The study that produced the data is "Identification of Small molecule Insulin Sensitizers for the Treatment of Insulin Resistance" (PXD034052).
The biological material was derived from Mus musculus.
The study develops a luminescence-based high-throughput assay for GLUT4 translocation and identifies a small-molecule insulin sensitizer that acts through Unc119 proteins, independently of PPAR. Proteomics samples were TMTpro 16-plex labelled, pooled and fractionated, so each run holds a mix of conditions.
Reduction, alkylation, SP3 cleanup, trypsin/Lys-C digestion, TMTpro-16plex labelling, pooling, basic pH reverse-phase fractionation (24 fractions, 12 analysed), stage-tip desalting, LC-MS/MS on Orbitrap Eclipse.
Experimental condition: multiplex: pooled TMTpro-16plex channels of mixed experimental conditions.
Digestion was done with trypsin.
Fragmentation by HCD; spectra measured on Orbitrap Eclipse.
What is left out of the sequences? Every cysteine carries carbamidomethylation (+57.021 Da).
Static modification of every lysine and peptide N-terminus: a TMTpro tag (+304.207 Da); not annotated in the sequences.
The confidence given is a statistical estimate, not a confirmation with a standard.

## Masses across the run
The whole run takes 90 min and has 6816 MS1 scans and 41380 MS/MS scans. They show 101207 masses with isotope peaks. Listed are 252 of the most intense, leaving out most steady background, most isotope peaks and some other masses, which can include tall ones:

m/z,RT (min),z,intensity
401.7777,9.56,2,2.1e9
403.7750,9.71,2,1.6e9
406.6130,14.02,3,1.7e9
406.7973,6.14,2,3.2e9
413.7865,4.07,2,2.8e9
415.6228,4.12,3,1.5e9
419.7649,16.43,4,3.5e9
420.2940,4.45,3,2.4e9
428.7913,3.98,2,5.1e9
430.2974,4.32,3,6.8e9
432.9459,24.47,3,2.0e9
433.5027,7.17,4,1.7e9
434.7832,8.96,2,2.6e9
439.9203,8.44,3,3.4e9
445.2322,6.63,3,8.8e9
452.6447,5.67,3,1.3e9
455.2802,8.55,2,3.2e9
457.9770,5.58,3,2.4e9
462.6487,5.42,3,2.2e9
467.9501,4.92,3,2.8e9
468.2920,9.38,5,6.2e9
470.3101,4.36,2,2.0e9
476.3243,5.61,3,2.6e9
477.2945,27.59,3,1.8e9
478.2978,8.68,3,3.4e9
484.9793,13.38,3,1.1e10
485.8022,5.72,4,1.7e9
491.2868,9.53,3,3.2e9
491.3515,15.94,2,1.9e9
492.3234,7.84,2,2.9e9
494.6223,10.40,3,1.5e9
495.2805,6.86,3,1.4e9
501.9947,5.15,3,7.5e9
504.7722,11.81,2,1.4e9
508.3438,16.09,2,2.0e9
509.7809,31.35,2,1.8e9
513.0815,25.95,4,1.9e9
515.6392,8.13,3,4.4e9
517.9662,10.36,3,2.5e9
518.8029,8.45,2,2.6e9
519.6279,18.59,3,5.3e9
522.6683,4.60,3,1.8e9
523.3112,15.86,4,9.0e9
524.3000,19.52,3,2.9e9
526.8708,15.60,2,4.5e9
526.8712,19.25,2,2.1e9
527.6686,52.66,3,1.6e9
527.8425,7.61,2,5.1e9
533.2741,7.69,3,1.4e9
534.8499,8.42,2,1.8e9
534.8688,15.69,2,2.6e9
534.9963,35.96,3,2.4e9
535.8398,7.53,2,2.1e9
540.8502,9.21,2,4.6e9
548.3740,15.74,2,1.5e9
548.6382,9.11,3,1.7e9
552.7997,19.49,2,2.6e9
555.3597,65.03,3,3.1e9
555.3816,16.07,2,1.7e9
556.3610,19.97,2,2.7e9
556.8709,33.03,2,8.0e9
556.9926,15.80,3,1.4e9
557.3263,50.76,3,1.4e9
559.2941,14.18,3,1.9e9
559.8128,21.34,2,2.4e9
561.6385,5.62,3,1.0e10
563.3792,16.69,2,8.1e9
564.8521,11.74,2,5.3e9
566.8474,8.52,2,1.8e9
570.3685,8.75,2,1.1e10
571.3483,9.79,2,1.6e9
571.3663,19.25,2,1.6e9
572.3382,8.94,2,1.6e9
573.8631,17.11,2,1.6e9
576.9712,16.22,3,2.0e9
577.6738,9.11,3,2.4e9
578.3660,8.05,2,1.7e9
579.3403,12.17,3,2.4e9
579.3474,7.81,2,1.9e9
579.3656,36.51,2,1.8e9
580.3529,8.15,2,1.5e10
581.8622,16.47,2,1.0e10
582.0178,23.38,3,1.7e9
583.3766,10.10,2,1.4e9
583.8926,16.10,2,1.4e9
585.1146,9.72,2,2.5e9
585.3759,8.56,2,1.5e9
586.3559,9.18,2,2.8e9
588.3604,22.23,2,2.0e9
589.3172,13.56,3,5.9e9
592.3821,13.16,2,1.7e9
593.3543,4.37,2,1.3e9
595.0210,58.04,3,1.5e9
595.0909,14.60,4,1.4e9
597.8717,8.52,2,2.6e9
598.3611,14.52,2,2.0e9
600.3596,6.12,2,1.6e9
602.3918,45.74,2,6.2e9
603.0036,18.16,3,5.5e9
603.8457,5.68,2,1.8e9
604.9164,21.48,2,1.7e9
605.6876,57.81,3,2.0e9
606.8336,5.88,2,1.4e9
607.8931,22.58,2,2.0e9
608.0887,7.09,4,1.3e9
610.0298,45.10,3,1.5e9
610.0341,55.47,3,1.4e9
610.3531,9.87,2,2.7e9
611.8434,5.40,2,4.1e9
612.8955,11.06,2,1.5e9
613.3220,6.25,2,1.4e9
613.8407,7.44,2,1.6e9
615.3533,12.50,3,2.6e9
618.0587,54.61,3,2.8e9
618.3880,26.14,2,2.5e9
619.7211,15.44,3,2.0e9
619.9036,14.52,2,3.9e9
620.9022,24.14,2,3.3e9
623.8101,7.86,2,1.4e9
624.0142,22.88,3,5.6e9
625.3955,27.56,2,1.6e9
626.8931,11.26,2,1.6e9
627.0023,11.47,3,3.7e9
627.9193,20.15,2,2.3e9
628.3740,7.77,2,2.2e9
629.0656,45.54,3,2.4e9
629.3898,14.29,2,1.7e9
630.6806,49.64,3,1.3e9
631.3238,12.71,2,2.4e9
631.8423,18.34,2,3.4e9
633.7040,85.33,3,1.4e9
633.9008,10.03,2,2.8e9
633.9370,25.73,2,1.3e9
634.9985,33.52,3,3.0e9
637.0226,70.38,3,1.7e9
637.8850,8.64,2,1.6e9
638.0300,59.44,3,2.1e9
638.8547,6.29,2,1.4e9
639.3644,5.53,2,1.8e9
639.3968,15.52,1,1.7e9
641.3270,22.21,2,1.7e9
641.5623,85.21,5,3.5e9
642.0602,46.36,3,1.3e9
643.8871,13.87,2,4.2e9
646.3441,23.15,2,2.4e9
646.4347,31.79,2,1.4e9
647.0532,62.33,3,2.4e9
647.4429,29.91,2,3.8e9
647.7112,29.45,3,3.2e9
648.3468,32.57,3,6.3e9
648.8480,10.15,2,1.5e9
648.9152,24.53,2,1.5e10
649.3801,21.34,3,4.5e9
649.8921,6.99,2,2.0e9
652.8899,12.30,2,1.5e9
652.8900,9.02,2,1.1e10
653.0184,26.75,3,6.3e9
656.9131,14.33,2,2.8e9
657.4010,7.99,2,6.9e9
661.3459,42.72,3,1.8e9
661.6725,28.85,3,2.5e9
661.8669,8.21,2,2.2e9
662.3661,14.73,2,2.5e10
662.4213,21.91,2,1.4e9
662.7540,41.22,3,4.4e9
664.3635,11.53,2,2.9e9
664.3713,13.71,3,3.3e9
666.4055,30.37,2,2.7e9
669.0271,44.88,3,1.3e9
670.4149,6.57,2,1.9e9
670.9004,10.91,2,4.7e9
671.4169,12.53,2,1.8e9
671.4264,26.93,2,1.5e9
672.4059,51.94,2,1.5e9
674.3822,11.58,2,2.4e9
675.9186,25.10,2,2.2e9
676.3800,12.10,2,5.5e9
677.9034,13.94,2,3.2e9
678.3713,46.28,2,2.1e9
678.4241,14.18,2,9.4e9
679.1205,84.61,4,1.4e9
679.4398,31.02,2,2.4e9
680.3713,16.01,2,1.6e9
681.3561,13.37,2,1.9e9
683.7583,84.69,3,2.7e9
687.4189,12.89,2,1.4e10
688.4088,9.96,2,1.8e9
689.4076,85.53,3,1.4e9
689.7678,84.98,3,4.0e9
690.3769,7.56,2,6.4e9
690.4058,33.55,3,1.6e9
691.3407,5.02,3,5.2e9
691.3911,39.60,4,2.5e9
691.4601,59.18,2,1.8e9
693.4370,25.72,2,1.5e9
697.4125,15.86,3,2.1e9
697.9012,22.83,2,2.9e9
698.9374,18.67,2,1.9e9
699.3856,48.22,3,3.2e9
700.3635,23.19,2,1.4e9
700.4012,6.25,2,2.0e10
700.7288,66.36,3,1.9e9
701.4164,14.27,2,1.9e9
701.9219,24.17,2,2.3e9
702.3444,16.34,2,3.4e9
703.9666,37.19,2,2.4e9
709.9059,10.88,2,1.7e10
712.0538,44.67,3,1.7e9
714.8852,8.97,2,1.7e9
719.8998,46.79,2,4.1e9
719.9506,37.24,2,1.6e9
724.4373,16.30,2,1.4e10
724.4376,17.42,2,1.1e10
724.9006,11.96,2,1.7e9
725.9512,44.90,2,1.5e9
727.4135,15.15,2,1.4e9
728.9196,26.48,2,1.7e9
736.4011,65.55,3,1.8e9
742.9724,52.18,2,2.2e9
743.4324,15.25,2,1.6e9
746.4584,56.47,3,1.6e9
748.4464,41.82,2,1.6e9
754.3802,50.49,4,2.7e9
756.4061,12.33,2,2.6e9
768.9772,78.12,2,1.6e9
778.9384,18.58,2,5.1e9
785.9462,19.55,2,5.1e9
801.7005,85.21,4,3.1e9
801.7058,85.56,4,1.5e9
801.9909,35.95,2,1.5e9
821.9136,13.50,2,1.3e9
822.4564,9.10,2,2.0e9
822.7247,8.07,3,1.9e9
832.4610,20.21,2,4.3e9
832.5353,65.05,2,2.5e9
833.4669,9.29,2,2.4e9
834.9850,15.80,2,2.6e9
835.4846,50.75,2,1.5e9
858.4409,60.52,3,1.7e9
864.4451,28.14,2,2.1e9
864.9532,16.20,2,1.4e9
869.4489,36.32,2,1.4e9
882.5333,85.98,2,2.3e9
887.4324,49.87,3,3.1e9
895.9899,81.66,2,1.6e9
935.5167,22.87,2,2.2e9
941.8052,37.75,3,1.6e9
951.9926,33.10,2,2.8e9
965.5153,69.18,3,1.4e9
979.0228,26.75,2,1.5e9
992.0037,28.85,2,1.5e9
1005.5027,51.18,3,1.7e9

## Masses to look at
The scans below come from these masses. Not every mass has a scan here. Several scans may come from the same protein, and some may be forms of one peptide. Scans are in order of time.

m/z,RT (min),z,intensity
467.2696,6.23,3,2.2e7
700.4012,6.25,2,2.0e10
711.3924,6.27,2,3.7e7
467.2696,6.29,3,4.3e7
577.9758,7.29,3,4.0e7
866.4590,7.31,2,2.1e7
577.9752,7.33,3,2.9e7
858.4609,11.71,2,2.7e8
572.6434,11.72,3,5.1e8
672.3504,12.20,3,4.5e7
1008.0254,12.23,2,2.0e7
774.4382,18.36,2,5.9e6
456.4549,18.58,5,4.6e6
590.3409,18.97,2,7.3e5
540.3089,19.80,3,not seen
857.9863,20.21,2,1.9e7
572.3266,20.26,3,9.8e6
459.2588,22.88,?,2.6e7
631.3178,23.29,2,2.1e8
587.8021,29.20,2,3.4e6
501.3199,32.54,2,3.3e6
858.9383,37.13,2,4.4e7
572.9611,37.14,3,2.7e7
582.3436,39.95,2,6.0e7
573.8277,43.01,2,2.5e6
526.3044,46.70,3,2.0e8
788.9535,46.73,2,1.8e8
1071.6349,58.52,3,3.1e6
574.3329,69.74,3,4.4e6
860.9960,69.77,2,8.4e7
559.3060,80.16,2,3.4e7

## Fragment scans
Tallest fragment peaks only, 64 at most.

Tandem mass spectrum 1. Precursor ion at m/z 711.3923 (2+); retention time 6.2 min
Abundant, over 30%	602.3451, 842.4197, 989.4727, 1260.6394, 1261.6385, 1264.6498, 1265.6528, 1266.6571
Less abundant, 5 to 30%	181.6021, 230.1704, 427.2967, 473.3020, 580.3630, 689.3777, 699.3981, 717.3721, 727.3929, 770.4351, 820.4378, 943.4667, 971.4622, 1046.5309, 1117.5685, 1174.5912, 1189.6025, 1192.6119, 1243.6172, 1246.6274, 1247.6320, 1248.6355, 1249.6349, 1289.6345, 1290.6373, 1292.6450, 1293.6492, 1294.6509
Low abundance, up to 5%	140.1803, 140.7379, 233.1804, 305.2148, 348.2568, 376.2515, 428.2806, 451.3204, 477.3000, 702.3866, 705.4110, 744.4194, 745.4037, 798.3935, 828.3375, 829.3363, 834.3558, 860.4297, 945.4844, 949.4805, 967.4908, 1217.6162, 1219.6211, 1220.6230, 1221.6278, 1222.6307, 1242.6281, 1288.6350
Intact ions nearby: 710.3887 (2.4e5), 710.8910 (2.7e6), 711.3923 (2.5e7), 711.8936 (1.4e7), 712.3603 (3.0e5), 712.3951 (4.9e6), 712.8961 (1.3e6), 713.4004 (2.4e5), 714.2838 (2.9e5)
Shortlist: {"ATVEDEK with a sodium ion in place of a proton (+21.982 Da) (unlocalised)": "low"}
Labelled peaks: 451.3204 [y1 +K] | 602.3451 [y2 +E[Cation:Na]] | 717.3721 [y3 +D] | 945.4844 [y5 +VE] | 1046.5309 [y6 +T] | 376.2515 [b1 +A] | 477.3000 [b2 +T] | 705.4110 [b4 +VE] | 820.4378 [b5 +D] | 971.4622 [b6 +E[Cation:Na]] | 348.2568 [a1] | 943.4667 [a6] | 702.3866 [parent-H2O++] | 305.2148 [tag ion]

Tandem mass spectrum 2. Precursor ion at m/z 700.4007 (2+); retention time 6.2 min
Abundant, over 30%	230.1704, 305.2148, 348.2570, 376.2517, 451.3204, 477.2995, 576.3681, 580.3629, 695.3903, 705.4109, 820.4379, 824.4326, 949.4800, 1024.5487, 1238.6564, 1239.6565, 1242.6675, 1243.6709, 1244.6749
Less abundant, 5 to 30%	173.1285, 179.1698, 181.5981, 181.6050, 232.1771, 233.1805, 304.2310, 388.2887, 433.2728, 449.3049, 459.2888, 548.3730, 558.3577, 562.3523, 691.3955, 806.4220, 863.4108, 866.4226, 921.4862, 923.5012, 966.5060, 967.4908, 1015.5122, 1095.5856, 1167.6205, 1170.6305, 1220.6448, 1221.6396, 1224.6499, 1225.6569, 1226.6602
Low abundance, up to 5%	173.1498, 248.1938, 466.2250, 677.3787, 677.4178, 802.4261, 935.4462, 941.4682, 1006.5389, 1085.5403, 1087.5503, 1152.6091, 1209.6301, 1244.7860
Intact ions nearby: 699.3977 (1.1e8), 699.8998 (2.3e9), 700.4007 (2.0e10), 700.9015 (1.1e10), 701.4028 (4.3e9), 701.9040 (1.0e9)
Shortlist: {"ATVEDEK": "high"}
Labelled peaks: 451.3204 [y1 +K] | 580.3629 [y2 +E] | 695.3903 [y3 +D] | 824.4326 [y4 +E] | 923.5012 [y5 +V] | 1024.5487 [y6 +T] | 376.2517 [b1 +A] | 477.2995 [b2 +T] | 576.3681 [b3 +V] | 705.4109 [b4 +E] | 820.4379 [b5 +D] | 949.4800 [b6 +E] | 562.3523 [y2-H2O] | 677.3787 [y3-H2O] | 806.4220 [y4-H2O] | 1006.5389 [y6-H2O] | 459.2888 [b2-H2O] | 558.3577 [b3-H2O] | 802.4261 [b5-H2O] | 348.2570 [a1] | 449.3049 [a2] | 548.3730 [a3] | 677.4178 [a4] | 921.4862 [a6] | 691.3955 [parent-H2O++] | 305.2148 [tag ion]

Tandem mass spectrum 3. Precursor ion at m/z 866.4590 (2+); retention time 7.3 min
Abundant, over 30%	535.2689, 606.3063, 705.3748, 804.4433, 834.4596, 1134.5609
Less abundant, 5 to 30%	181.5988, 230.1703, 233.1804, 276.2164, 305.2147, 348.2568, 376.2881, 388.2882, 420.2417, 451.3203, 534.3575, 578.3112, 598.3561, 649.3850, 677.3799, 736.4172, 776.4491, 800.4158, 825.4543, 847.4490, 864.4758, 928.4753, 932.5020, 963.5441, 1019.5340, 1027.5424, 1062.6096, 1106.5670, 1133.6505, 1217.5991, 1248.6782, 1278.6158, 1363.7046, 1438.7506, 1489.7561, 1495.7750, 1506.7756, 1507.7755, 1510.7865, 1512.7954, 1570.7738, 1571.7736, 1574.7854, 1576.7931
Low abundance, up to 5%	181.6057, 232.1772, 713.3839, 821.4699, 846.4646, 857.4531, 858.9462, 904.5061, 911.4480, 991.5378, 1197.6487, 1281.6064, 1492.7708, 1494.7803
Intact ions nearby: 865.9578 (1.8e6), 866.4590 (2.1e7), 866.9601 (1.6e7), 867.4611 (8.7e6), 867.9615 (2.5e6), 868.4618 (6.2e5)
Shortlist: {"DDAVVQSDM[Oxidation]K": "high"}
Labelled peaks: 451.3203 [y1 +K] | 598.3561 [y2 +M[Oxidation]] | 713.3839 [y3 +D] | 800.4158 [y4 +S] | 928.4753 [y5 +Q] | 1027.5424 [y6 +V] | 1197.6487 [y8 +AV] | 420.2417 [b1 +D] | 535.2689 [b2 +D] | 606.3063 [b3 +A] | 705.3748 [b4 +V] | 804.4433 [b5 +V] | 932.5020 [b6 +Q] | 1019.5340 [b7 +S] | 1134.5609 [b8 +D] | 1281.6064 [b9 +M[Oxidation]] | 534.3575 [y2-CH4SO] | 649.3850 [y3-CH4SO] | 736.4172 [y4-CH4SO] | 864.4758 [y5-CH4SO] | 911.4480 [y5-NH3] | 963.5441 [y6-CH4SO] | 1062.6096 [y7-CH4SO] | 1133.6505 [y8-CH4SO] | 1248.6782 [y9-CH4SO] | 1217.5991 [b9-CH4SO] | 578.3112 [a3] | 677.3799 [a4] | 776.4491 [a5] | 904.5061 [a6] | 991.5378 [a7] | 1106.5670 [a8] | 834.4596 [parent-CH4SO++] | 857.4531 [parent-H2O++] | 305.2147 [tag ion]

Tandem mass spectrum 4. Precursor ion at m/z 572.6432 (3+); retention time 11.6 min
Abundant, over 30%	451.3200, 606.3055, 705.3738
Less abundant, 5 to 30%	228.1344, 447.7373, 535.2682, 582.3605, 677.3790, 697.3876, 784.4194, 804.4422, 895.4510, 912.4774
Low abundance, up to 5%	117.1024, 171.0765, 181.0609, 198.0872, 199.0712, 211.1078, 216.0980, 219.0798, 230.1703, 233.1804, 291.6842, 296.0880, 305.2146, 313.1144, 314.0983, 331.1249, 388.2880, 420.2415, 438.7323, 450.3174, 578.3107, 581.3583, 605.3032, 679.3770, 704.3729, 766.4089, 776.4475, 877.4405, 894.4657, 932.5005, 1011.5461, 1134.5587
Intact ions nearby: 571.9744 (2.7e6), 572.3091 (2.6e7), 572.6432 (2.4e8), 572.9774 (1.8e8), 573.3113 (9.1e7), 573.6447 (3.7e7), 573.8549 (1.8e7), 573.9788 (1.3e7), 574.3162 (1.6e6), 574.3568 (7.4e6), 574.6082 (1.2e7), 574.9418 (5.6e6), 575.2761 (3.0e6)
Compared with scan 3, the neutral mass is about 16.00 Da lighter. Shared peaks include scan 3's b1, b2, b3, b4, b5, b6, b8 and y1. Shifted by that mass: scan 3's y2 to 582.3605, y3 to 697.3876, y4 to 784.4194, y5 to 912.4774, y6 to 1011.5461.
Shortlist: {"DDAVVQSDMK": "high"}
Labelled peaks: 451.3200 [y1 +K] | 582.3605 [y2 +M] | 291.6842 [y2++] | 697.3876 [y3 +D] | 784.4194 [y4 +S] | 912.4774 [y5 +Q] | 1011.5461 [y6 +V] | 420.2415 [b1 +D] | 535.2682 [b2 +D] | 606.3055 [b3 +A] | 705.3738 [b4 +V] | 804.4422 [b5 +V] | 932.5005 [b6 +Q] | 1134.5587 [b8 +SD] | 679.3770 [y3-H2O] | 766.4089 [y4-H2O] | 894.4657 [y5-H2O] | 895.4510 [y5-NH3] | 447.7373 [y5-H2O++] | 578.3107 [a3] | 677.3790 [a4] | 776.4475 [a5] | 198.0872 [internal QS-H2O] | 216.0980 [internal QS] | 228.1344 [internal VQ] | 313.1144 [internal QSD-H2O] | 331.1249 [internal QSD] | 305.2146 [tag ion]

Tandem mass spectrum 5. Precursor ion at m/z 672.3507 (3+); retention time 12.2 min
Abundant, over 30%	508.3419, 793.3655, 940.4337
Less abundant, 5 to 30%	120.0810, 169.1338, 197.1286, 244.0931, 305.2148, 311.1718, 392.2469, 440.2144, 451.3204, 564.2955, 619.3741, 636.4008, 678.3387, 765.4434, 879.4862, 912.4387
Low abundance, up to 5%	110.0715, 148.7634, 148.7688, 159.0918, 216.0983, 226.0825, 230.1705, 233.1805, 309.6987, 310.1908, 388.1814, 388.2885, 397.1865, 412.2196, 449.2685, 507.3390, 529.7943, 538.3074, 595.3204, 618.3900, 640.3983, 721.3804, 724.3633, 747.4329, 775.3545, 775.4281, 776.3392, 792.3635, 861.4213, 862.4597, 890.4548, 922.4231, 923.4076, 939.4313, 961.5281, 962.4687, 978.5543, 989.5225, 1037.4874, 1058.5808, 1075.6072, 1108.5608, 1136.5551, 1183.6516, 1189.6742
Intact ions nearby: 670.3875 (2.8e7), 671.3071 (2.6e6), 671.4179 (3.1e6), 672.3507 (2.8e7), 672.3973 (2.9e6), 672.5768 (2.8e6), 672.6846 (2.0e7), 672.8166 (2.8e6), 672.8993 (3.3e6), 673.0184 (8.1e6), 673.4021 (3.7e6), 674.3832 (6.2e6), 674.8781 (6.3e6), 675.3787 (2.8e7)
Shortlist: {"SGDNDFPVNEQGK": "high"}
Labelled peaks: 451.3204 [y1 +K] | 508.3419 [y2 +G] | 636.4008 [y3 +Q] | 765.4434 [y4 +E] | 879.4862 [y5 +N] | 978.5543 [y6 +V] | 1075.6072 [y7 +P] | 538.3074 [y7++] | 392.2469 [b1 +S] | 449.2685 [b2 +G] | 564.2955 [b3 +D] | 678.3387 [b4 +N] | 793.3655 [b5 +D] | 940.4337 [b6 +F] | 1037.4874 [b7 +P] | 1136.5551 [b8 +V] | 618.3900 [y3-H2O] | 619.3741 [y3-NH3] | 310.1908 [y3-NH3++] | 747.4329 [y4-H2O] | 862.4597 [y5-NH3] | 961.5281 [y6-NH3] | 1058.5808 [y7-NH3] | 529.7943 [y7-NH3++] | 775.3545 [b5-H2O] | 776.3392 [b5-NH3] | 922.4231 [b6-H2O] | 923.4076 [b6-NH3] | 912.4387 [a6] | 1108.5608 [a8] | 169.1338 [internal PV-CO] | 197.1286 [internal PV] | 216.0983 [internal NE-CO] | 226.0825 [internal NE-H2O] | 244.0931 [internal NE] | 311.1718 [internal PVN] | 440.2144 [internal PVNE] | 120.0810 [imm. F] | 305.2148 [tag ion]

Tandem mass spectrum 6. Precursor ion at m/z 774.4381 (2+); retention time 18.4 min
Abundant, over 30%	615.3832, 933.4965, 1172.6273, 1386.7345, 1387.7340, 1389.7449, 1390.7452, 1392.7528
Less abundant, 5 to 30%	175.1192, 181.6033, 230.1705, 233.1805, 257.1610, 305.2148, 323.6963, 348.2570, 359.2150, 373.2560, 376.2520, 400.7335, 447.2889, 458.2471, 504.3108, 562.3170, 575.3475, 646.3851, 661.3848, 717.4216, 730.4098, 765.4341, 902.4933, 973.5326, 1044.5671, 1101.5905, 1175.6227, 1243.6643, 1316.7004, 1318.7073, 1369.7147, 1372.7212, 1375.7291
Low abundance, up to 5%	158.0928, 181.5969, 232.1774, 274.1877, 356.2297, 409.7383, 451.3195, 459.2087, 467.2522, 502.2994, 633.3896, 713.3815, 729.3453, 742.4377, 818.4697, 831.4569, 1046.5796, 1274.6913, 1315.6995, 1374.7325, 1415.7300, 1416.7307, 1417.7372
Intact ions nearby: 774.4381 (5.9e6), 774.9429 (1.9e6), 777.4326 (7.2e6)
Shortlist: {"AAGAAATDLEVVR": "high"}
Labelled peaks: 175.1192 [y1 +R] | 274.1877 [y2 +V] | 373.2560 [y3 +V] | 502.2994 [y4 +E] | 615.3832 [y5 +L] | 730.4098 [y6 +D] | 831.4569 [y7 +T] | 902.4933 [y8 +A] | 973.5326 [y9 +A] | 1044.5671 [y10 +A] | 1101.5905 [y11 +G] | 1172.6273 [y12 +A] | 376.2520 [b1 +A] | 447.2889 [b2 +A] | 504.3108 [b3 +G] | 575.3475 [b4 +A] | 646.3851 [b5 +A] | 717.4216 [b6 +A] | 818.4697 [b7 +T] | 933.4965 [b8 +D] | 1046.5796 [b9 +L] | 1175.6227 [b10 +E] | 1274.6913 [b11 +V] | 158.0928 [y1-NH3] | 257.1610 [y2-NH3] | 356.2297 [y3-NH3] | 713.3815 [y6-NH3] | 348.2570 [a1] | 765.4341 [parent-H2O++] | 459.2087 [internal TDLE] | 305.2148 [tag ion]

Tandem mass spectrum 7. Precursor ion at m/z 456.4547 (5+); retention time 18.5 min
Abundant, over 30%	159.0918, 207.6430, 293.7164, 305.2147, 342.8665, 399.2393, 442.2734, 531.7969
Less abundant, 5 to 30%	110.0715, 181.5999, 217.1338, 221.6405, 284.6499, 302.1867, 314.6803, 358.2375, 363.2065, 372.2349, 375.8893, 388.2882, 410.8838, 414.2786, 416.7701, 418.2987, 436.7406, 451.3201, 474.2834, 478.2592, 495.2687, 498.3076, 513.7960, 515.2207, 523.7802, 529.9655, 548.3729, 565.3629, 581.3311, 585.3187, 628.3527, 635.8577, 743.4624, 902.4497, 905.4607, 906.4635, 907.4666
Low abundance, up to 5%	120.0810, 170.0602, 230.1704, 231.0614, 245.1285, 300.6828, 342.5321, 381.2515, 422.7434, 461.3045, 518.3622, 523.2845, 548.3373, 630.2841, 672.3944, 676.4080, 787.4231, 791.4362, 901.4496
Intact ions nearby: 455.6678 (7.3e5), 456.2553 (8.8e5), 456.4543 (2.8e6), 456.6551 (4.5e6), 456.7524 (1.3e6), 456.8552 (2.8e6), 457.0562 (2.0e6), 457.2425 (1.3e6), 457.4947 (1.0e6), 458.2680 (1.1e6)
Shortlist: {"HWPFM[Oxidation]VVNDAGRPK": "high"}
Labelled peaks: 451.3201 [y1 +K] | 548.3729 [y2 +P] | 381.2515 [y4++ +GR] | 416.7701 [y5++ +A] | 474.2834 [y6++ +D] | 442.2734 [b1 +H] | 221.6405 [b1++] | 628.3527 [b2 +W] | 314.6803 [b2++] | 363.2065 [b3++ +P] | 436.7406 [b4++ +F] | 905.4607 [b13-H2O++] | 414.2786 [a1] | 110.0715 [imm. H] | 120.0810 [imm. F] | 159.0918 [imm. W] | 305.2147 [tag ion]

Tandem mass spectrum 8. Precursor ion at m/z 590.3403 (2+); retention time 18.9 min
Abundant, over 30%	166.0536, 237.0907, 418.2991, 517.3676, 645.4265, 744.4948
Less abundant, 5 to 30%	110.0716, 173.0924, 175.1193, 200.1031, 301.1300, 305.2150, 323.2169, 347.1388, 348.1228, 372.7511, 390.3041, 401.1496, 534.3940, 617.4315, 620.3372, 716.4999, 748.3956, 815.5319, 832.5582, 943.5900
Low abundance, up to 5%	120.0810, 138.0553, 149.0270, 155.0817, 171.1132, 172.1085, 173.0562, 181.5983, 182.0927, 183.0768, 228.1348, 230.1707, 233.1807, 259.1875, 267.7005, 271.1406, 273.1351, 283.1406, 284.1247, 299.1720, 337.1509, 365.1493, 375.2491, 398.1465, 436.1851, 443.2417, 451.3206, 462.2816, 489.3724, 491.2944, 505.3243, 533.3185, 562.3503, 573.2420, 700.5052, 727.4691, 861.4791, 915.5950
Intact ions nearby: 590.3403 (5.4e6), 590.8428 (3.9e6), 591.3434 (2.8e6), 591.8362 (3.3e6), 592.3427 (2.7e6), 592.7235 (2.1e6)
Shortlist: {"IVQVAQAM[Oxidation]": "high"}
Labelled peaks: 166.0536 [y1 +M[Oxidation]] | 237.0907 [y2 +A] | 365.1493 [y3 +Q] | 436.1851 [y4 +A] | 418.2991 [b1 +I] | 517.3676 [b2 +V] | 645.4265 [b3 +Q] | 744.4948 [b4 +V] | 815.5319 [b5 +A] | 943.5900 [b6 +Q] | 173.0924 [y2-CH4SO] | 347.1388 [y3-H2O] | 348.1228 [y3-NH3] | 727.4691 [b4-NH3] | 390.3041 [a1] | 489.3724 [a2] | 617.4315 [a3] | 716.4999 [a4] | 915.5950 [a6] | 171.1132 [internal VA] | 172.1085 [internal AQ-CO] | 200.1031 [internal AQ] | 228.1348 [internal VQ] | 271.1406 [internal AQA] | 299.1720 [internal QVA] | 305.2150 [tag ion]

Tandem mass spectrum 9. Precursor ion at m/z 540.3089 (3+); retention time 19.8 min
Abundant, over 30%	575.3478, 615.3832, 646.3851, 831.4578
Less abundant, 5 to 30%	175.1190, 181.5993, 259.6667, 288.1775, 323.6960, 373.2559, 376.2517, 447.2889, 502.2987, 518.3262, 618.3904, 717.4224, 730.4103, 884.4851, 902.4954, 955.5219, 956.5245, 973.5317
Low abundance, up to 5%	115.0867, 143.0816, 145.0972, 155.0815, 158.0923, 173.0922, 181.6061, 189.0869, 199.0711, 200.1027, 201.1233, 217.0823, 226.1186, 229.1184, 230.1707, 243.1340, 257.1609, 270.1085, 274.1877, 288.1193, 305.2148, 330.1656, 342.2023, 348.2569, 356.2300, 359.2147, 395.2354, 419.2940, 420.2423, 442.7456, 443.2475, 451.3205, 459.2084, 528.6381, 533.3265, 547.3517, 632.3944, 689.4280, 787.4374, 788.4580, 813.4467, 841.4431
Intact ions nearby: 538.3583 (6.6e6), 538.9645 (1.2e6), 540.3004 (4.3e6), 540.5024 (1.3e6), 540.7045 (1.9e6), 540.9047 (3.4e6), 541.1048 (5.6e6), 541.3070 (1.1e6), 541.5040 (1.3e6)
Compared with scan 6, this peptide measures about 71.04 Da heavier. The peaks in common include that scan's y2, y3, y4, y5, y6, y7, y8 and y9. Shifted by that mass: scan 6's b3 to 575.3478 (b4 here), b4 to 646.3851 (b5 here), b5 to 717.4224 (b6 here), b6 to 788.4580 (b7 here).
Shortlist: {"AAAGAAATDLEVVR": "high"}
Labelled peaks: 175.1190 [y1 +R] | 274.1877 [y2 +V] | 373.2559 [y3 +V] | 502.2987 [y4 +E] | 615.3832 [y5 +L] | 730.4103 [y6 +D] | 831.4578 [y7 +T] | 902.4954 [y8 +A] | 973.5317 [y9 +A] | 376.2517 [b1 +A] | 447.2889 [b2 +A] | 518.3262 [b3 +A] | 575.3478 [b4 +G] | 646.3851 [b5 +A] | 717.4224 [b6 +A] | 788.4580 [b7 +A] | 158.0923 [y1-NH3] | 257.1609 [y2-NH3] | 356.2300 [y3-NH3] | 813.4467 [y7-H2O] | 884.4851 [y8-H2O] | 442.7456 [y8-H2O++] | 955.5219 [y9-H2O] | 348.2569 [a1] | 419.2940 [a2] | 547.3517 [a4] | 618.3904 [a5] | 689.4280 [a6] | 115.0867 [internal AA-CO] | 143.0816 [internal AA] | 145.0972 [internal AT-CO] | 155.0815 [internal AT-H2O] | 173.0922 [internal AT] | 189.0869 [internal TD-CO] | 199.0711 [internal TD-H2O] | 200.1027 [internal AAG] | 201.1233 [internal DL-CO] | 217.0823 [internal TD] | 229.1184 [internal DL] | 243.1340 [internal LE] | 270.1085 [internal ATD-H2O] | 288.1193 [internal ATD] | 330.1656 [internal TDL] | 342.2023 [internal LEV] | 459.2084 [internal TDLE] | 305.2148 [tag ion]

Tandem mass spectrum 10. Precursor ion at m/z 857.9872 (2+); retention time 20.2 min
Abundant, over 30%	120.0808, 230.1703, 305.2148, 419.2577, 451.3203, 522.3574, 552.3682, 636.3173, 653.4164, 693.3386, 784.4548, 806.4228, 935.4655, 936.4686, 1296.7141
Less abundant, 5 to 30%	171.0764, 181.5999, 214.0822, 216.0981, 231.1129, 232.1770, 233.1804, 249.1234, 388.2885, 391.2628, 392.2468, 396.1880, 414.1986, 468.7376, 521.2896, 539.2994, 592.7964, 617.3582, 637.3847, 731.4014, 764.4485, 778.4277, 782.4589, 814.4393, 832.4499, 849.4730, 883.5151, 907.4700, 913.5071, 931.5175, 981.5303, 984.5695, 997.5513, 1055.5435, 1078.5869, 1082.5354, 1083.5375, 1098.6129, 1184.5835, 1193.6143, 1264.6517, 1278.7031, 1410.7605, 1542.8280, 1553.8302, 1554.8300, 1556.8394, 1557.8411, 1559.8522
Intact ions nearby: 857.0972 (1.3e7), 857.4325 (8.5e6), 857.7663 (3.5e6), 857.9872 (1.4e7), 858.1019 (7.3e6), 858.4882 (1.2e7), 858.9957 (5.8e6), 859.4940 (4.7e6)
Shortlist: {"NPTNTVFDAK": "high"}
Labelled peaks: 451.3203 [y1 +K] | 522.3574 [y2 +A] | 637.3847 [y3 +D] | 784.4548 [y4 +F] | 883.5151 [y5 +V] | 984.5695 [y6 +T] | 1098.6129 [y7 +N] | 1296.7141 [y9 +PT] | 419.2577 [b1 +N] | 617.3582 [b3 +PT] | 731.4014 [b4 +N] | 832.4499 [b5 +T] | 931.5175 [b6 +V] | 1078.5869 [b7 +F] | 1193.6143 [b8 +D] | 1264.6517 [b9 +A] | 1278.7031 [y9-H2O] | 814.4393 [b5-H2O] | 913.5071 [b6-H2O] | 391.2628 [a1] | 849.4730 [parent-NH3++] | 216.0981 [internal TN] | 414.1986 [internal PTNT] | 120.0808 [imm. F] | 305.2148 [tag ion]

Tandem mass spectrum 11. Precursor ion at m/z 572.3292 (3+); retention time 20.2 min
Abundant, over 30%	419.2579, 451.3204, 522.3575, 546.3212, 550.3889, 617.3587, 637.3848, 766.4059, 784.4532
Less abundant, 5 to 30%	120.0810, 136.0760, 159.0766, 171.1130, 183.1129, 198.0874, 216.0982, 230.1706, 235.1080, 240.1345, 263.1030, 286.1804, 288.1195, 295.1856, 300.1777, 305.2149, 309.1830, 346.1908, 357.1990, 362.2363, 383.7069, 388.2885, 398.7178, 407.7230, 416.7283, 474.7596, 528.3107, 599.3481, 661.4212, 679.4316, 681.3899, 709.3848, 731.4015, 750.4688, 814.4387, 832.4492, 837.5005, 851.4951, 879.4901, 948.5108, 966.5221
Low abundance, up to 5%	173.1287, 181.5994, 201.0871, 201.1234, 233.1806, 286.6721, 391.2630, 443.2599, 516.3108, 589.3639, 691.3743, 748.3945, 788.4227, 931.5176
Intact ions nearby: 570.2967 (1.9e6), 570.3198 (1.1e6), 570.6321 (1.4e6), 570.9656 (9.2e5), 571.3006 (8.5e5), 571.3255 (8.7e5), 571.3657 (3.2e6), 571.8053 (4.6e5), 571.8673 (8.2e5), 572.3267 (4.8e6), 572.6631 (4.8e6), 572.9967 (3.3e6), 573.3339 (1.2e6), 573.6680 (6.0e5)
Same neutral mass as scan 10, at another charge and at about the same time. The peaks in common include scan 10's b3, b4, b5, b6, y1, y2, y3 and y4.
Shortlist: {"NPTNTVFDAK": "high"}
Labelled peaks: 451.3204 [y1 +K] | 522.3575 [y2 +A] | 637.3848 [y3 +D] | 784.4532 [y4 +F] | 419.2579 [b1 +N] | 516.3108 [b2 +P] | 617.3587 [b3 +T] | 731.4015 [b4 +N] | 832.4492 [b5 +T] | 931.5176 [b6 +V] | 599.3481 [b3-H2O] | 814.4387 [b5-H2O] | 391.2630 [a1] | 589.3639 [a3] | 173.1287 [internal TV-CO] | 183.1129 [internal TV-H2O] | 198.0874 [internal TN-H2O] | 201.1234 [internal TV] | 216.0982 [internal TN] | 235.1080 [internal FD-CO] | 263.1030 [internal FD] | 120.0810 [imm. F] | 305.2149 [tag ion]

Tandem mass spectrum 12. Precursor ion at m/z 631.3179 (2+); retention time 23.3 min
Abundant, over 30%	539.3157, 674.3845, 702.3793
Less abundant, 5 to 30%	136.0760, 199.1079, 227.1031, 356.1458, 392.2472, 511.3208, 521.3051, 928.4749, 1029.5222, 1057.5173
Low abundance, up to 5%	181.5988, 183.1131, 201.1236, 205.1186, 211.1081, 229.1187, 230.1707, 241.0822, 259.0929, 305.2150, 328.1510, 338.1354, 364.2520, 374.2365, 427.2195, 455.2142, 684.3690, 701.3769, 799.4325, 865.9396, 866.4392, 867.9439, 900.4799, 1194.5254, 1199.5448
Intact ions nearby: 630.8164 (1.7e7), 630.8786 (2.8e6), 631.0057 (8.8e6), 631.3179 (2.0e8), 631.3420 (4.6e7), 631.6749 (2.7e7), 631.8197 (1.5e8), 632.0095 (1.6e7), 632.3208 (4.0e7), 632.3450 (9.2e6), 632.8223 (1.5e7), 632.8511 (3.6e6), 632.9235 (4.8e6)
Shortlist: {"SFYPEEVS": "high"}
Labelled peaks: 205.1186 [y2 +VS] | 392.2472 [b1 +S] | 539.3157 [b2 +F] | 702.3793 [b3 +Y] | 799.4325 [b4 +P] | 928.4749 [b5 +E] | 1057.5173 [b6 +E] | 521.3051 [b2-H2O] | 684.3690 [b3-H2O] | 364.2520 [a1] | 511.3208 [a2] | 674.3845 [a3] | 900.4799 [a5] | 1029.5222 [a6] | 199.1079 [internal PE-CO] | 201.1236 [internal EV-CO] | 211.1081 [internal EV-H2O] | 227.1031 [internal PE] | 229.1187 [internal EV] | 241.0822 [internal EE-H2O] | 259.0929 [internal EE] | 338.1354 [internal PEE-H2O] | 356.1458 [internal PEE] | 455.2142 [internal PEEV] | 136.0760 [imm. Y] | 305.2150 [tag ion]

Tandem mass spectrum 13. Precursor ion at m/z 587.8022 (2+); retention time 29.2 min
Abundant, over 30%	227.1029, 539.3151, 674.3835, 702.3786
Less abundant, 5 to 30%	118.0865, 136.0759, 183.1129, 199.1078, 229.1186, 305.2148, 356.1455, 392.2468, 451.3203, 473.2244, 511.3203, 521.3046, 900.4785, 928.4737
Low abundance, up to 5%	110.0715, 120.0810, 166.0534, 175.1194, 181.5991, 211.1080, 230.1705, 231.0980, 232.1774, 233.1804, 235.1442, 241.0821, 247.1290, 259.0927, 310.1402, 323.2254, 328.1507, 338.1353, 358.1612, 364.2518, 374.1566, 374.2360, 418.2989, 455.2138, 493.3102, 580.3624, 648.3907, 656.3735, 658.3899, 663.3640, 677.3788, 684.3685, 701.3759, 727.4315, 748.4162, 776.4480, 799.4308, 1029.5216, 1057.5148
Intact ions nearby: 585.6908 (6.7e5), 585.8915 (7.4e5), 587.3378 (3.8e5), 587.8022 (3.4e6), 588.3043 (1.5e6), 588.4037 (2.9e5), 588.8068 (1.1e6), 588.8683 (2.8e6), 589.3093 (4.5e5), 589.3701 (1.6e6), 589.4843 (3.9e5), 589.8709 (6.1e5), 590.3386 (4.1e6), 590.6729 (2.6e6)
Against scan 12, the neutral mass is about 87.03 Da lighter. The peaks in common include that scan's b1, b2, b3, b4, b5 and b6. Shifted by that mass: scan 12's y2 to 118.0865 (y1 here).
Shortlist: {"SFYPEEV": "high"}
Labelled peaks: 118.0865 [y1 +V] | 247.1290 [y2 +E] | 473.2244 [y4 +PE] | 392.2468 [b1 +S] | 539.3151 [b2 +F] | 702.3786 [b3 +Y] | 799.4308 [b4 +P] | 928.4737 [b5 +E] | 1057.5148 [b6 +E] | 229.1186 [y2-H2O] | 358.1612 [y3-H2O] | 455.2138 [y4-H2O] | 521.3046 [b2-H2O] | 684.3685 [b3-H2O] | 364.2518 [a1] | 511.3203 [a2] | 674.3835 [a3] | 900.4785 [a5] | 1029.5216 [a6] | 199.1078 [internal PE-CO] | 227.1029 [internal PE] | 231.0980 [internal EE-CO] | 241.0821 [internal EE-H2O] | 259.0927 [internal EE] | 338.1353 [internal PEE-H2O] | 356.1455 [internal PEE] | 120.0810 [imm. F] | 136.0759 [imm. Y] | 305.2148 [tag ion]

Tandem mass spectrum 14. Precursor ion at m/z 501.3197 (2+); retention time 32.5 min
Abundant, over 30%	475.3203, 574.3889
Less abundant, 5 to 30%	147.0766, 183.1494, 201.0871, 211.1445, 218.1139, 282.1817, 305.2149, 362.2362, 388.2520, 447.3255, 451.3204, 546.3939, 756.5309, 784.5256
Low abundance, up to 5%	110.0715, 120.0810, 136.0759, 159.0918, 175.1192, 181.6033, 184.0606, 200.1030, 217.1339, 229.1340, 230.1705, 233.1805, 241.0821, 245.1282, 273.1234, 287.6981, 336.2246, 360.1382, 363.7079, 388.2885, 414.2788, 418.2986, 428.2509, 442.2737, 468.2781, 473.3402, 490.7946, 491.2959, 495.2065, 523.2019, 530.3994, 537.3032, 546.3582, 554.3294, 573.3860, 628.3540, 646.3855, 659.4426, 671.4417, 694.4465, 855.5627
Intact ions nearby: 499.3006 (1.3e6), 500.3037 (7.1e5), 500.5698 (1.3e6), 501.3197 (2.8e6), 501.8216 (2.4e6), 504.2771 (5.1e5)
Shortlist: {"GIVPLAQ": "high"}
Labelled peaks: 147.0766 [y1 +Q] | 218.1139 [y2 +A] | 428.2509 [y4 +PL] | 362.2362 [b1 +G] | 475.3203 [b2 +I] | 574.3889 [b3 +V] | 671.4417 [b4 +P] | 784.5256 [b5 +L] | 855.5627 [b6 +A] | 200.1030 [y2-H2O] | 201.0871 [y2-NH3] | 447.3255 [a2] | 546.3939 [a3] | 756.5309 [a5] | 183.1494 [internal PL-CO] | 211.1445 [internal PL] | 282.1817 [internal PLA] | 305.2149 [tag ion]

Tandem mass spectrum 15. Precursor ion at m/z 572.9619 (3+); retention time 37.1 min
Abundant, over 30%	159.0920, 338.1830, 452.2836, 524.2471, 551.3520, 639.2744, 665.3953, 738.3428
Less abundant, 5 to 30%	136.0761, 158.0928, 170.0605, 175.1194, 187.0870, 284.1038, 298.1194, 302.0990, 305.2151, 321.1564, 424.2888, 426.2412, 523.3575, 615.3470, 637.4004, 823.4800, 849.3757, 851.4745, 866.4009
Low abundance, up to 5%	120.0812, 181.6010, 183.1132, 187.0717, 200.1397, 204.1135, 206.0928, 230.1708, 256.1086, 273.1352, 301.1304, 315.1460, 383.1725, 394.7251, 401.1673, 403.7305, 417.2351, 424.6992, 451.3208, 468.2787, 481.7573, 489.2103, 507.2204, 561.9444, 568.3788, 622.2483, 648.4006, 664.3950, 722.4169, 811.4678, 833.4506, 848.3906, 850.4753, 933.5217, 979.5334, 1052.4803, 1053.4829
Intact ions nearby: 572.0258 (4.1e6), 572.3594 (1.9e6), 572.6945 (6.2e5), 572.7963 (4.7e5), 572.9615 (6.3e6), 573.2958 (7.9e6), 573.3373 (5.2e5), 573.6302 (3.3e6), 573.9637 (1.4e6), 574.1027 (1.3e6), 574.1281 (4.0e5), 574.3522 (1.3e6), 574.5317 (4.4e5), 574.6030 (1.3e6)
Shortlist: {"FVNWQVDGEYR": "high"}
Labelled peaks: 175.1194 [y1 +R] | 338.1830 [y2 +Y] | 524.2471 [y4 +GE] | 639.2744 [y5 +D] | 738.3428 [y6 +V] | 866.4009 [y7 +Q] | 1052.4803 [y8 +W] | 452.2836 [b1 +F] | 551.3520 [b2 +V] | 665.3953 [b3 +N] | 851.4745 [b4 +W] | 979.5334 [b5 +Q] | 158.0928 [y1-NH3] | 321.1564 [y2-NH3] | 507.2204 [y4-NH3] | 622.2483 [y5-NH3] | 848.3906 [y7-H2O] | 849.3757 [y7-NH3] | 424.6992 [y7-H2O++] | 424.2888 [a1] | 523.3575 [a2] | 637.4004 [a3] | 823.4800 [a4] | 187.0717 [internal GE] | 273.1352 [internal NW-CO] | 301.1304 [internal NW] | 302.0990 [internal DGE] | 315.1460 [internal WQ] | 401.1673 [internal VDGE] | 120.0812 [imm. F] | 136.0761 [imm. Y] | 159.0920 [imm. W] | 305.2151 [tag ion] | 1053.4829 [y8 iso1]

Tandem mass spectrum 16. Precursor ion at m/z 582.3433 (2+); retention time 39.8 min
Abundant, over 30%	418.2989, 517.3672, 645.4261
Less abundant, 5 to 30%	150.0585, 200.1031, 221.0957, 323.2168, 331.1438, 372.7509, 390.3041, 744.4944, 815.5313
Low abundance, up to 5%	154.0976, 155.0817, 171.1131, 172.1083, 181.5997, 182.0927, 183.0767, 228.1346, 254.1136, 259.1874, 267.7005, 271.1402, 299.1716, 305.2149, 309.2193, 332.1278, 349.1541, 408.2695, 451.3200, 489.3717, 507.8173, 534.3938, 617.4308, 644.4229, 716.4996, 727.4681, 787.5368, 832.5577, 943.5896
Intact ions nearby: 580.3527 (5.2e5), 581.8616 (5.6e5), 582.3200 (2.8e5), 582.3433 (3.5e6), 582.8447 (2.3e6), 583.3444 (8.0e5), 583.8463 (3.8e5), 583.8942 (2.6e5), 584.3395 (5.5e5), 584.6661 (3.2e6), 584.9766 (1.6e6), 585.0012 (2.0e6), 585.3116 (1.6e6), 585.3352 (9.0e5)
Compared with scan 8, this peptide measures about 15.99 Da lighter. Shared peaks include that scan's b1, b2, b3, b4, b5 and b6. Moved by the same mass: scan 8's y1 to 150.0585, y2 to 221.0957, y3 to 349.1541.
Shortlist: {"IVQVAQAM": "high"}
Labelled peaks: 150.0585 [y1 +M] | 221.0957 [y2 +A] | 349.1541 [y3 +Q] | 418.2989 [b1 +I] | 517.3672 [b2 +V] | 645.4261 [b3 +Q] | 744.4944 [b4 +V] | 815.5313 [b5 +A] | 943.5896 [b6 +Q] | 331.1438 [y3-H2O] | 332.1278 [y3-NH3] | 727.4681 [b4-NH3] | 390.3041 [a1] | 489.3717 [a2] | 617.4308 [a3] | 716.4996 [a4] | 787.5368 [a5] | 171.1131 [internal VA] | 172.1083 [internal AQ-CO] | 200.1031 [internal AQ] | 228.1346 [internal VQ] | 271.1402 [internal AQA] | 299.1716 [internal QVA] | 305.2149 [tag ion]

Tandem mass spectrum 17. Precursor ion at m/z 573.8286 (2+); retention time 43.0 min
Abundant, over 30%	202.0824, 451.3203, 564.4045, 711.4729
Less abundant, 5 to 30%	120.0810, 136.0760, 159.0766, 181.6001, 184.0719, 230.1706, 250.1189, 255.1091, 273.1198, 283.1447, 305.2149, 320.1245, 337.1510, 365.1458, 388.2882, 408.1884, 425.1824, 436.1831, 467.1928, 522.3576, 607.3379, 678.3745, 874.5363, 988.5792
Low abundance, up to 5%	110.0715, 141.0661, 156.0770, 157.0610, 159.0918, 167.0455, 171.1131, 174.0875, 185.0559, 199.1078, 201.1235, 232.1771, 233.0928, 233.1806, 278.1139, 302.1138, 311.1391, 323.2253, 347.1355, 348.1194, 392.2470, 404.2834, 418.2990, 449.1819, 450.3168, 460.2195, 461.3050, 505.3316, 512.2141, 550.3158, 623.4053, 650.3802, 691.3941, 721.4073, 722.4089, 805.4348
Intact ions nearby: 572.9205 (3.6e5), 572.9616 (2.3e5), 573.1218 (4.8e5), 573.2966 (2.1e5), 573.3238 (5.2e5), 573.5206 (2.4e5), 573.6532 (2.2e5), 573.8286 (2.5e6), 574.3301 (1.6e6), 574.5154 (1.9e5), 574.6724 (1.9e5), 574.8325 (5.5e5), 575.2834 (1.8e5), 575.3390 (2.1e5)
Shortlist: unidentified

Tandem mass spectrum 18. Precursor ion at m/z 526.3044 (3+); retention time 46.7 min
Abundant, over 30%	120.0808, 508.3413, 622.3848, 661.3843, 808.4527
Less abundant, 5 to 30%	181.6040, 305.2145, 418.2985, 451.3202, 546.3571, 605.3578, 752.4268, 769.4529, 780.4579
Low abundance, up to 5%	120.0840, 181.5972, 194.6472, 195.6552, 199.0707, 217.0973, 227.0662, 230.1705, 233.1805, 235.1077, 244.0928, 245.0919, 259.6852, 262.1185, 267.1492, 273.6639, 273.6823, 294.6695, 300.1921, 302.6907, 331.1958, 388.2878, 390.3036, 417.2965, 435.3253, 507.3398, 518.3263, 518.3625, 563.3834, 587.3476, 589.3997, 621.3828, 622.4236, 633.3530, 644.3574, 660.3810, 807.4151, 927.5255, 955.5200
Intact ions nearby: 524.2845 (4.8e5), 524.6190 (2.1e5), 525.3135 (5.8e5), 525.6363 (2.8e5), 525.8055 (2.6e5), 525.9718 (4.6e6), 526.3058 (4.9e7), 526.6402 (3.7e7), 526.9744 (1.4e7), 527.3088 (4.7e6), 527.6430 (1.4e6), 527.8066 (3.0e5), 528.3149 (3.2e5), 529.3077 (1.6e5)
Shortlist: {"LQDFFNGK": "high"}
Labelled peaks: 451.3202 [y1 +K] | 508.3413 [y2 +G] | 622.3848 [y3 +N] | 769.4529 [y4 +F] | 418.2985 [b1 +L] | 546.3571 [b2 +Q] | 661.3843 [b3 +D] | 808.4527 [b4 +F] | 955.5200 [b5 +F] | 605.3578 [y3-NH3] | 752.4268 [y4-NH3] | 644.3574 [b3-NH3] | 390.3036 [a1] | 518.3625 [a2] | 780.4579 [a4] | 927.5255 [a5] | 244.0928 [internal QD] | 262.1185 [internal FN] | 120.0808 [imm. F] | 305.2145 [tag ion]

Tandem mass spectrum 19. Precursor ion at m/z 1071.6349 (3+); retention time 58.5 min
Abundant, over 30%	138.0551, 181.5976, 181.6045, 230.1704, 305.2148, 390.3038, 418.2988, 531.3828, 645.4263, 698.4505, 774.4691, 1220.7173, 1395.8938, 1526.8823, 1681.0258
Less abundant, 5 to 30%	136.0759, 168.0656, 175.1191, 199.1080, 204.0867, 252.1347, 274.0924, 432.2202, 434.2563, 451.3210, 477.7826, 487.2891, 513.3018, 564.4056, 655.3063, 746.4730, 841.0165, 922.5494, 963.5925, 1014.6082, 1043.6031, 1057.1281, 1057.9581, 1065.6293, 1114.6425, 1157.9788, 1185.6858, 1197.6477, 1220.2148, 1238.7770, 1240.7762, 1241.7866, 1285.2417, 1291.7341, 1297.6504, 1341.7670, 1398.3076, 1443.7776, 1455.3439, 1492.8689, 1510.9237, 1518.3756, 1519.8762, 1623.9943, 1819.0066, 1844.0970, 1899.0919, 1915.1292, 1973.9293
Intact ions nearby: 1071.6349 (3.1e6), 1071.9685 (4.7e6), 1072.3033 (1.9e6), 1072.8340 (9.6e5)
Shortlist: {"IINEPTAAAIAYGLDKKVGAER": "high"}
Labelled peaks: 175.1191 [y1 +R] | 432.2202 [y4 +GAE] | 963.5925 [y6 +KV] | 1395.8938 [y7 +K] | 698.4505 [y7++] | 1510.9237 [y8 +D] | 1623.9943 [y9 +L] | 1681.0258 [y10 +G] | 841.0165 [y10++] | 1844.0970 [y11 +Y] | 922.5494 [y11++] | 1915.1292 [y12 +A] | 1014.6082 [y13++ +I] | 1220.2148 [y18++] | 1341.7670 [y20++ +NE] | 1398.3076 [y21++ +I] | 418.2988 [b1 +I] | 531.3828 [b2 +I] | 645.4263 [b3 +N] | 774.4691 [b4 +E] | 1043.6031 [b7 +PTA] | 1114.6425 [b8 +A] | 1185.6858 [b9 +A] | 390.3038 [a1] | 746.4730 [a4] | 1065.6293 [parent-H2O+++] | 199.1080 [internal PT] | 136.0759 [imm. Y] | 305.2148 [tag ion] | 1220.7173 [y18++ iso1]

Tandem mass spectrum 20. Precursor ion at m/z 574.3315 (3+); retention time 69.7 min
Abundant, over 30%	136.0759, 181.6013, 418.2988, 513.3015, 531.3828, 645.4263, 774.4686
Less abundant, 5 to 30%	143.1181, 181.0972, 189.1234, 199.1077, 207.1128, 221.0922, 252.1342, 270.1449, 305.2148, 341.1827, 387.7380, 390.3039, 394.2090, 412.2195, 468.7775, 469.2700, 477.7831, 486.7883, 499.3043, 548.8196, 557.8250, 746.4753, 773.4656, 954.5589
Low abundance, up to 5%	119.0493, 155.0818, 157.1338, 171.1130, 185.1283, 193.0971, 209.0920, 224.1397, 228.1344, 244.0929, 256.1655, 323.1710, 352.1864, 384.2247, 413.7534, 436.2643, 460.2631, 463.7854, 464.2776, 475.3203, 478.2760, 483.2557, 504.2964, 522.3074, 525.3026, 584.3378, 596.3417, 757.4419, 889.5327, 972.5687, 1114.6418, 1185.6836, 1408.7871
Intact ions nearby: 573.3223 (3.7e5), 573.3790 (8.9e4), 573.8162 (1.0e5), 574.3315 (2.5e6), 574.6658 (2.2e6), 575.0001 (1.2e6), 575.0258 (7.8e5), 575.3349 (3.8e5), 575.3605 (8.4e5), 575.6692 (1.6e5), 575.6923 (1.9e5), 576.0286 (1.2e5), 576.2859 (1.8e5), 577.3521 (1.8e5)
Compared with scan 19, the neutral mass is about 1491.91 Da lighter. The peaks in common include that scan's b1, b2, b3, b4, b8 and b9. Shifted by that mass: scan 19's y11 to 352.1864 (y3 here).
Shortlist: {"IINEPTAAAIAYGL": "high"}
Labelled peaks: 189.1234 [y2 +GL] | 352.1864 [y3 +Y] | 418.2988 [b1 +I] | 531.3828 [b2 +I] | 645.4263 [b3 +N] | 774.4686 [b4 +E] | 972.5687 [b6 +PT] | 1114.6418 [b8 +AA] | 1185.6836 [b9 +A] | 171.1130 [y2-H2O] | 757.4419 [b4-NH3] | 954.5589 [b6-H2O] | 390.3039 [a1] | 746.4753 [a4] | 157.1338 [internal AI-CO] | 181.0972 [internal PT-H2O] | 185.1283 [internal AI] | 193.0971 [internal YG-CO] | 199.1077 [internal PT] | 221.0922 [internal YG] | 228.1344 [internal IN] | 244.0929 [internal NE] | 252.1342 [internal PTA-H2O] | 256.1655 [internal AAI] | 270.1449 [internal PTA] | 341.1827 [internal PTAA] | 412.2195 [internal PTAAA] | 525.3026 [internal PTAAAI] | 136.0759 [imm. Y] | 305.2148 [tag ion]

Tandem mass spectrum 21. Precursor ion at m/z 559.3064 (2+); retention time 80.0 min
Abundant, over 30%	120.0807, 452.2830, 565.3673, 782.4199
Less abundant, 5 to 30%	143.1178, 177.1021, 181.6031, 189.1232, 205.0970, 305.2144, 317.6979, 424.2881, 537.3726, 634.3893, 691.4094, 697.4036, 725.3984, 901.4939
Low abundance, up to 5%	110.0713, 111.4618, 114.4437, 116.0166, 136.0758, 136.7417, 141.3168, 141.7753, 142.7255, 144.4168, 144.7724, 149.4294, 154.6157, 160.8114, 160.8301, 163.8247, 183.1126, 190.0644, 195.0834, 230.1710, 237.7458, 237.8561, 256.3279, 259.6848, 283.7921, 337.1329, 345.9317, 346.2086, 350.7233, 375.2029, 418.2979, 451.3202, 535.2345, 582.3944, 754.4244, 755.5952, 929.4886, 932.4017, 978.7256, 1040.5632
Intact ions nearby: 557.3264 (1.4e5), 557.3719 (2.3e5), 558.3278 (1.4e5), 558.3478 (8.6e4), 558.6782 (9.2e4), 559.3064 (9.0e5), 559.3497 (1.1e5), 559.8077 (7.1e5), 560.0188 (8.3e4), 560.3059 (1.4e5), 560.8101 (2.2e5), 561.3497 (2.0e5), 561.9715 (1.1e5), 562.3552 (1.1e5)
Shortlist: {"FLCGFGL": "fairly high"}
Labelled peaks: 189.1232 [y2 +GL] | 452.2830 [b1 +F] | 565.3673 [b2 +L] | 725.3984 [b3 +C] | 782.4199 [b4 +G] | 929.4886 [b5 +F] | 375.2029 [y4-H2O] | 424.2881 [a1] | 537.3726 [a2] | 697.4036 [a3] | 754.4244 [a4] | 901.4939 [a5] | 177.1021 [internal GF-CO] | 205.0970 [internal GF] | 120.0807 [imm. F] | 305.2144 [tag ion]

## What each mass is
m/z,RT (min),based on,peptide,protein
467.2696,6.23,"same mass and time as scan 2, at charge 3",ATVEDEK,Hspa8
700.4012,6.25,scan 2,ATVEDEK,Hspa8
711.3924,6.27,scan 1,"ATVEDEK plus a sodium ion in place of a proton (+21.982 Da), site not determined (only a guess)","Hspa8, if the peptide is right"
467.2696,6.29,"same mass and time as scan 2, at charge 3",ATVEDEK,Hspa8
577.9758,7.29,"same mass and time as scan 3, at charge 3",DDAVVQSDM[Oxidation]K,Hspa8
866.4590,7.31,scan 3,DDAVVQSDM[Oxidation]K,Hspa8
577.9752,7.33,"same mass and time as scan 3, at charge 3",DDAVVQSDM[Oxidation]K,Hspa8
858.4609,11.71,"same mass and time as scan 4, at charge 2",DDAVVQSDMK,Hspa8
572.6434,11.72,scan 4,DDAVVQSDMK,Hspa8
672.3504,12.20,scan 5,SGDNDFPVNEQGK,Akr1c13
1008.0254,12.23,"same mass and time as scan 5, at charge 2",SGDNDFPVNEQGK,Akr1c13
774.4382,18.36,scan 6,AAGAAATDLEVVR,Pigs
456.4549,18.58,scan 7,HWPFM[Oxidation]VVNDAGRPK,Hspa8
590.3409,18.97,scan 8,IVQVAQAM[Oxidation],Pigs
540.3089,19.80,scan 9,AAAGAAATDLEVVR,Pigs
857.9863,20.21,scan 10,NPTNTVFDAK,Hspa8
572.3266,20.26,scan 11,NPTNTVFDAK,Hspa8
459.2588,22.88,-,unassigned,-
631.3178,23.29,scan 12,SFYPEEVS,Hspa8
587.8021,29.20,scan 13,SFYPEEV,Hspa8
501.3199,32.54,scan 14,GIVPLAQ,Akr1c13
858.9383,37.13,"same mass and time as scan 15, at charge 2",FVNWQVDGEYR,Tomm40
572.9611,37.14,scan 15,FVNWQVDGEYR,Tomm40
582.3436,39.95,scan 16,IVQVAQAM,Pigs
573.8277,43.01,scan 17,unassigned,-
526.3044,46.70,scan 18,LQDFFNGK,Hspa8 (or a close relative)
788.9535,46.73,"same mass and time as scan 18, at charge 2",LQDFFNGK,Hspa8 (or a close relative)
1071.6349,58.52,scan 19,IINEPTAAAIAYGLDKKVGAER,Hspa8
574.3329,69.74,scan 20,IINEPTAAAIAYGL,Hspa8 (or a close relative)
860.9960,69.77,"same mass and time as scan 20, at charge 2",IINEPTAAAIAYGL,Hspa8 (or a close relative)
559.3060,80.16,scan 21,FLCGFGL,Tomm40

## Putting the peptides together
- Scans 2, 3, 4, 7, 10, 11, 12, 13, 18, 19 and 20: 9 peptides of Heat shock cognate 71 kDa protein (Hspa8, P63017). These scans cover residues 62-71, 79-102, 113-120, 172-193, 350-357 and 551-557 of its 646 residues. 2 of the peptides could also come from a close relative. Scan 1 may belong here too.
- Scans 5 and 14: 2 peptides of Aldo-keto reductase family 1 member C13 (Akr1c13, Q8VC28). These scans cover residues 124-136 and 264-270 of its 323 residues.
- Scans 6, 8, 9 and 16: 3 peptides of GPI-anchor transamidase component PIGS (Pigs, Q6PD26). These scans cover residues 2-15 and 186-193 of its 555 residues.
- Scans 15 and 21: 2 peptides of Mitochondrial import receptor subunit TOM40 homolog (Tomm40, Q9QYA2). These scans cover residues 185-195 and 352-358 of its 361 residues.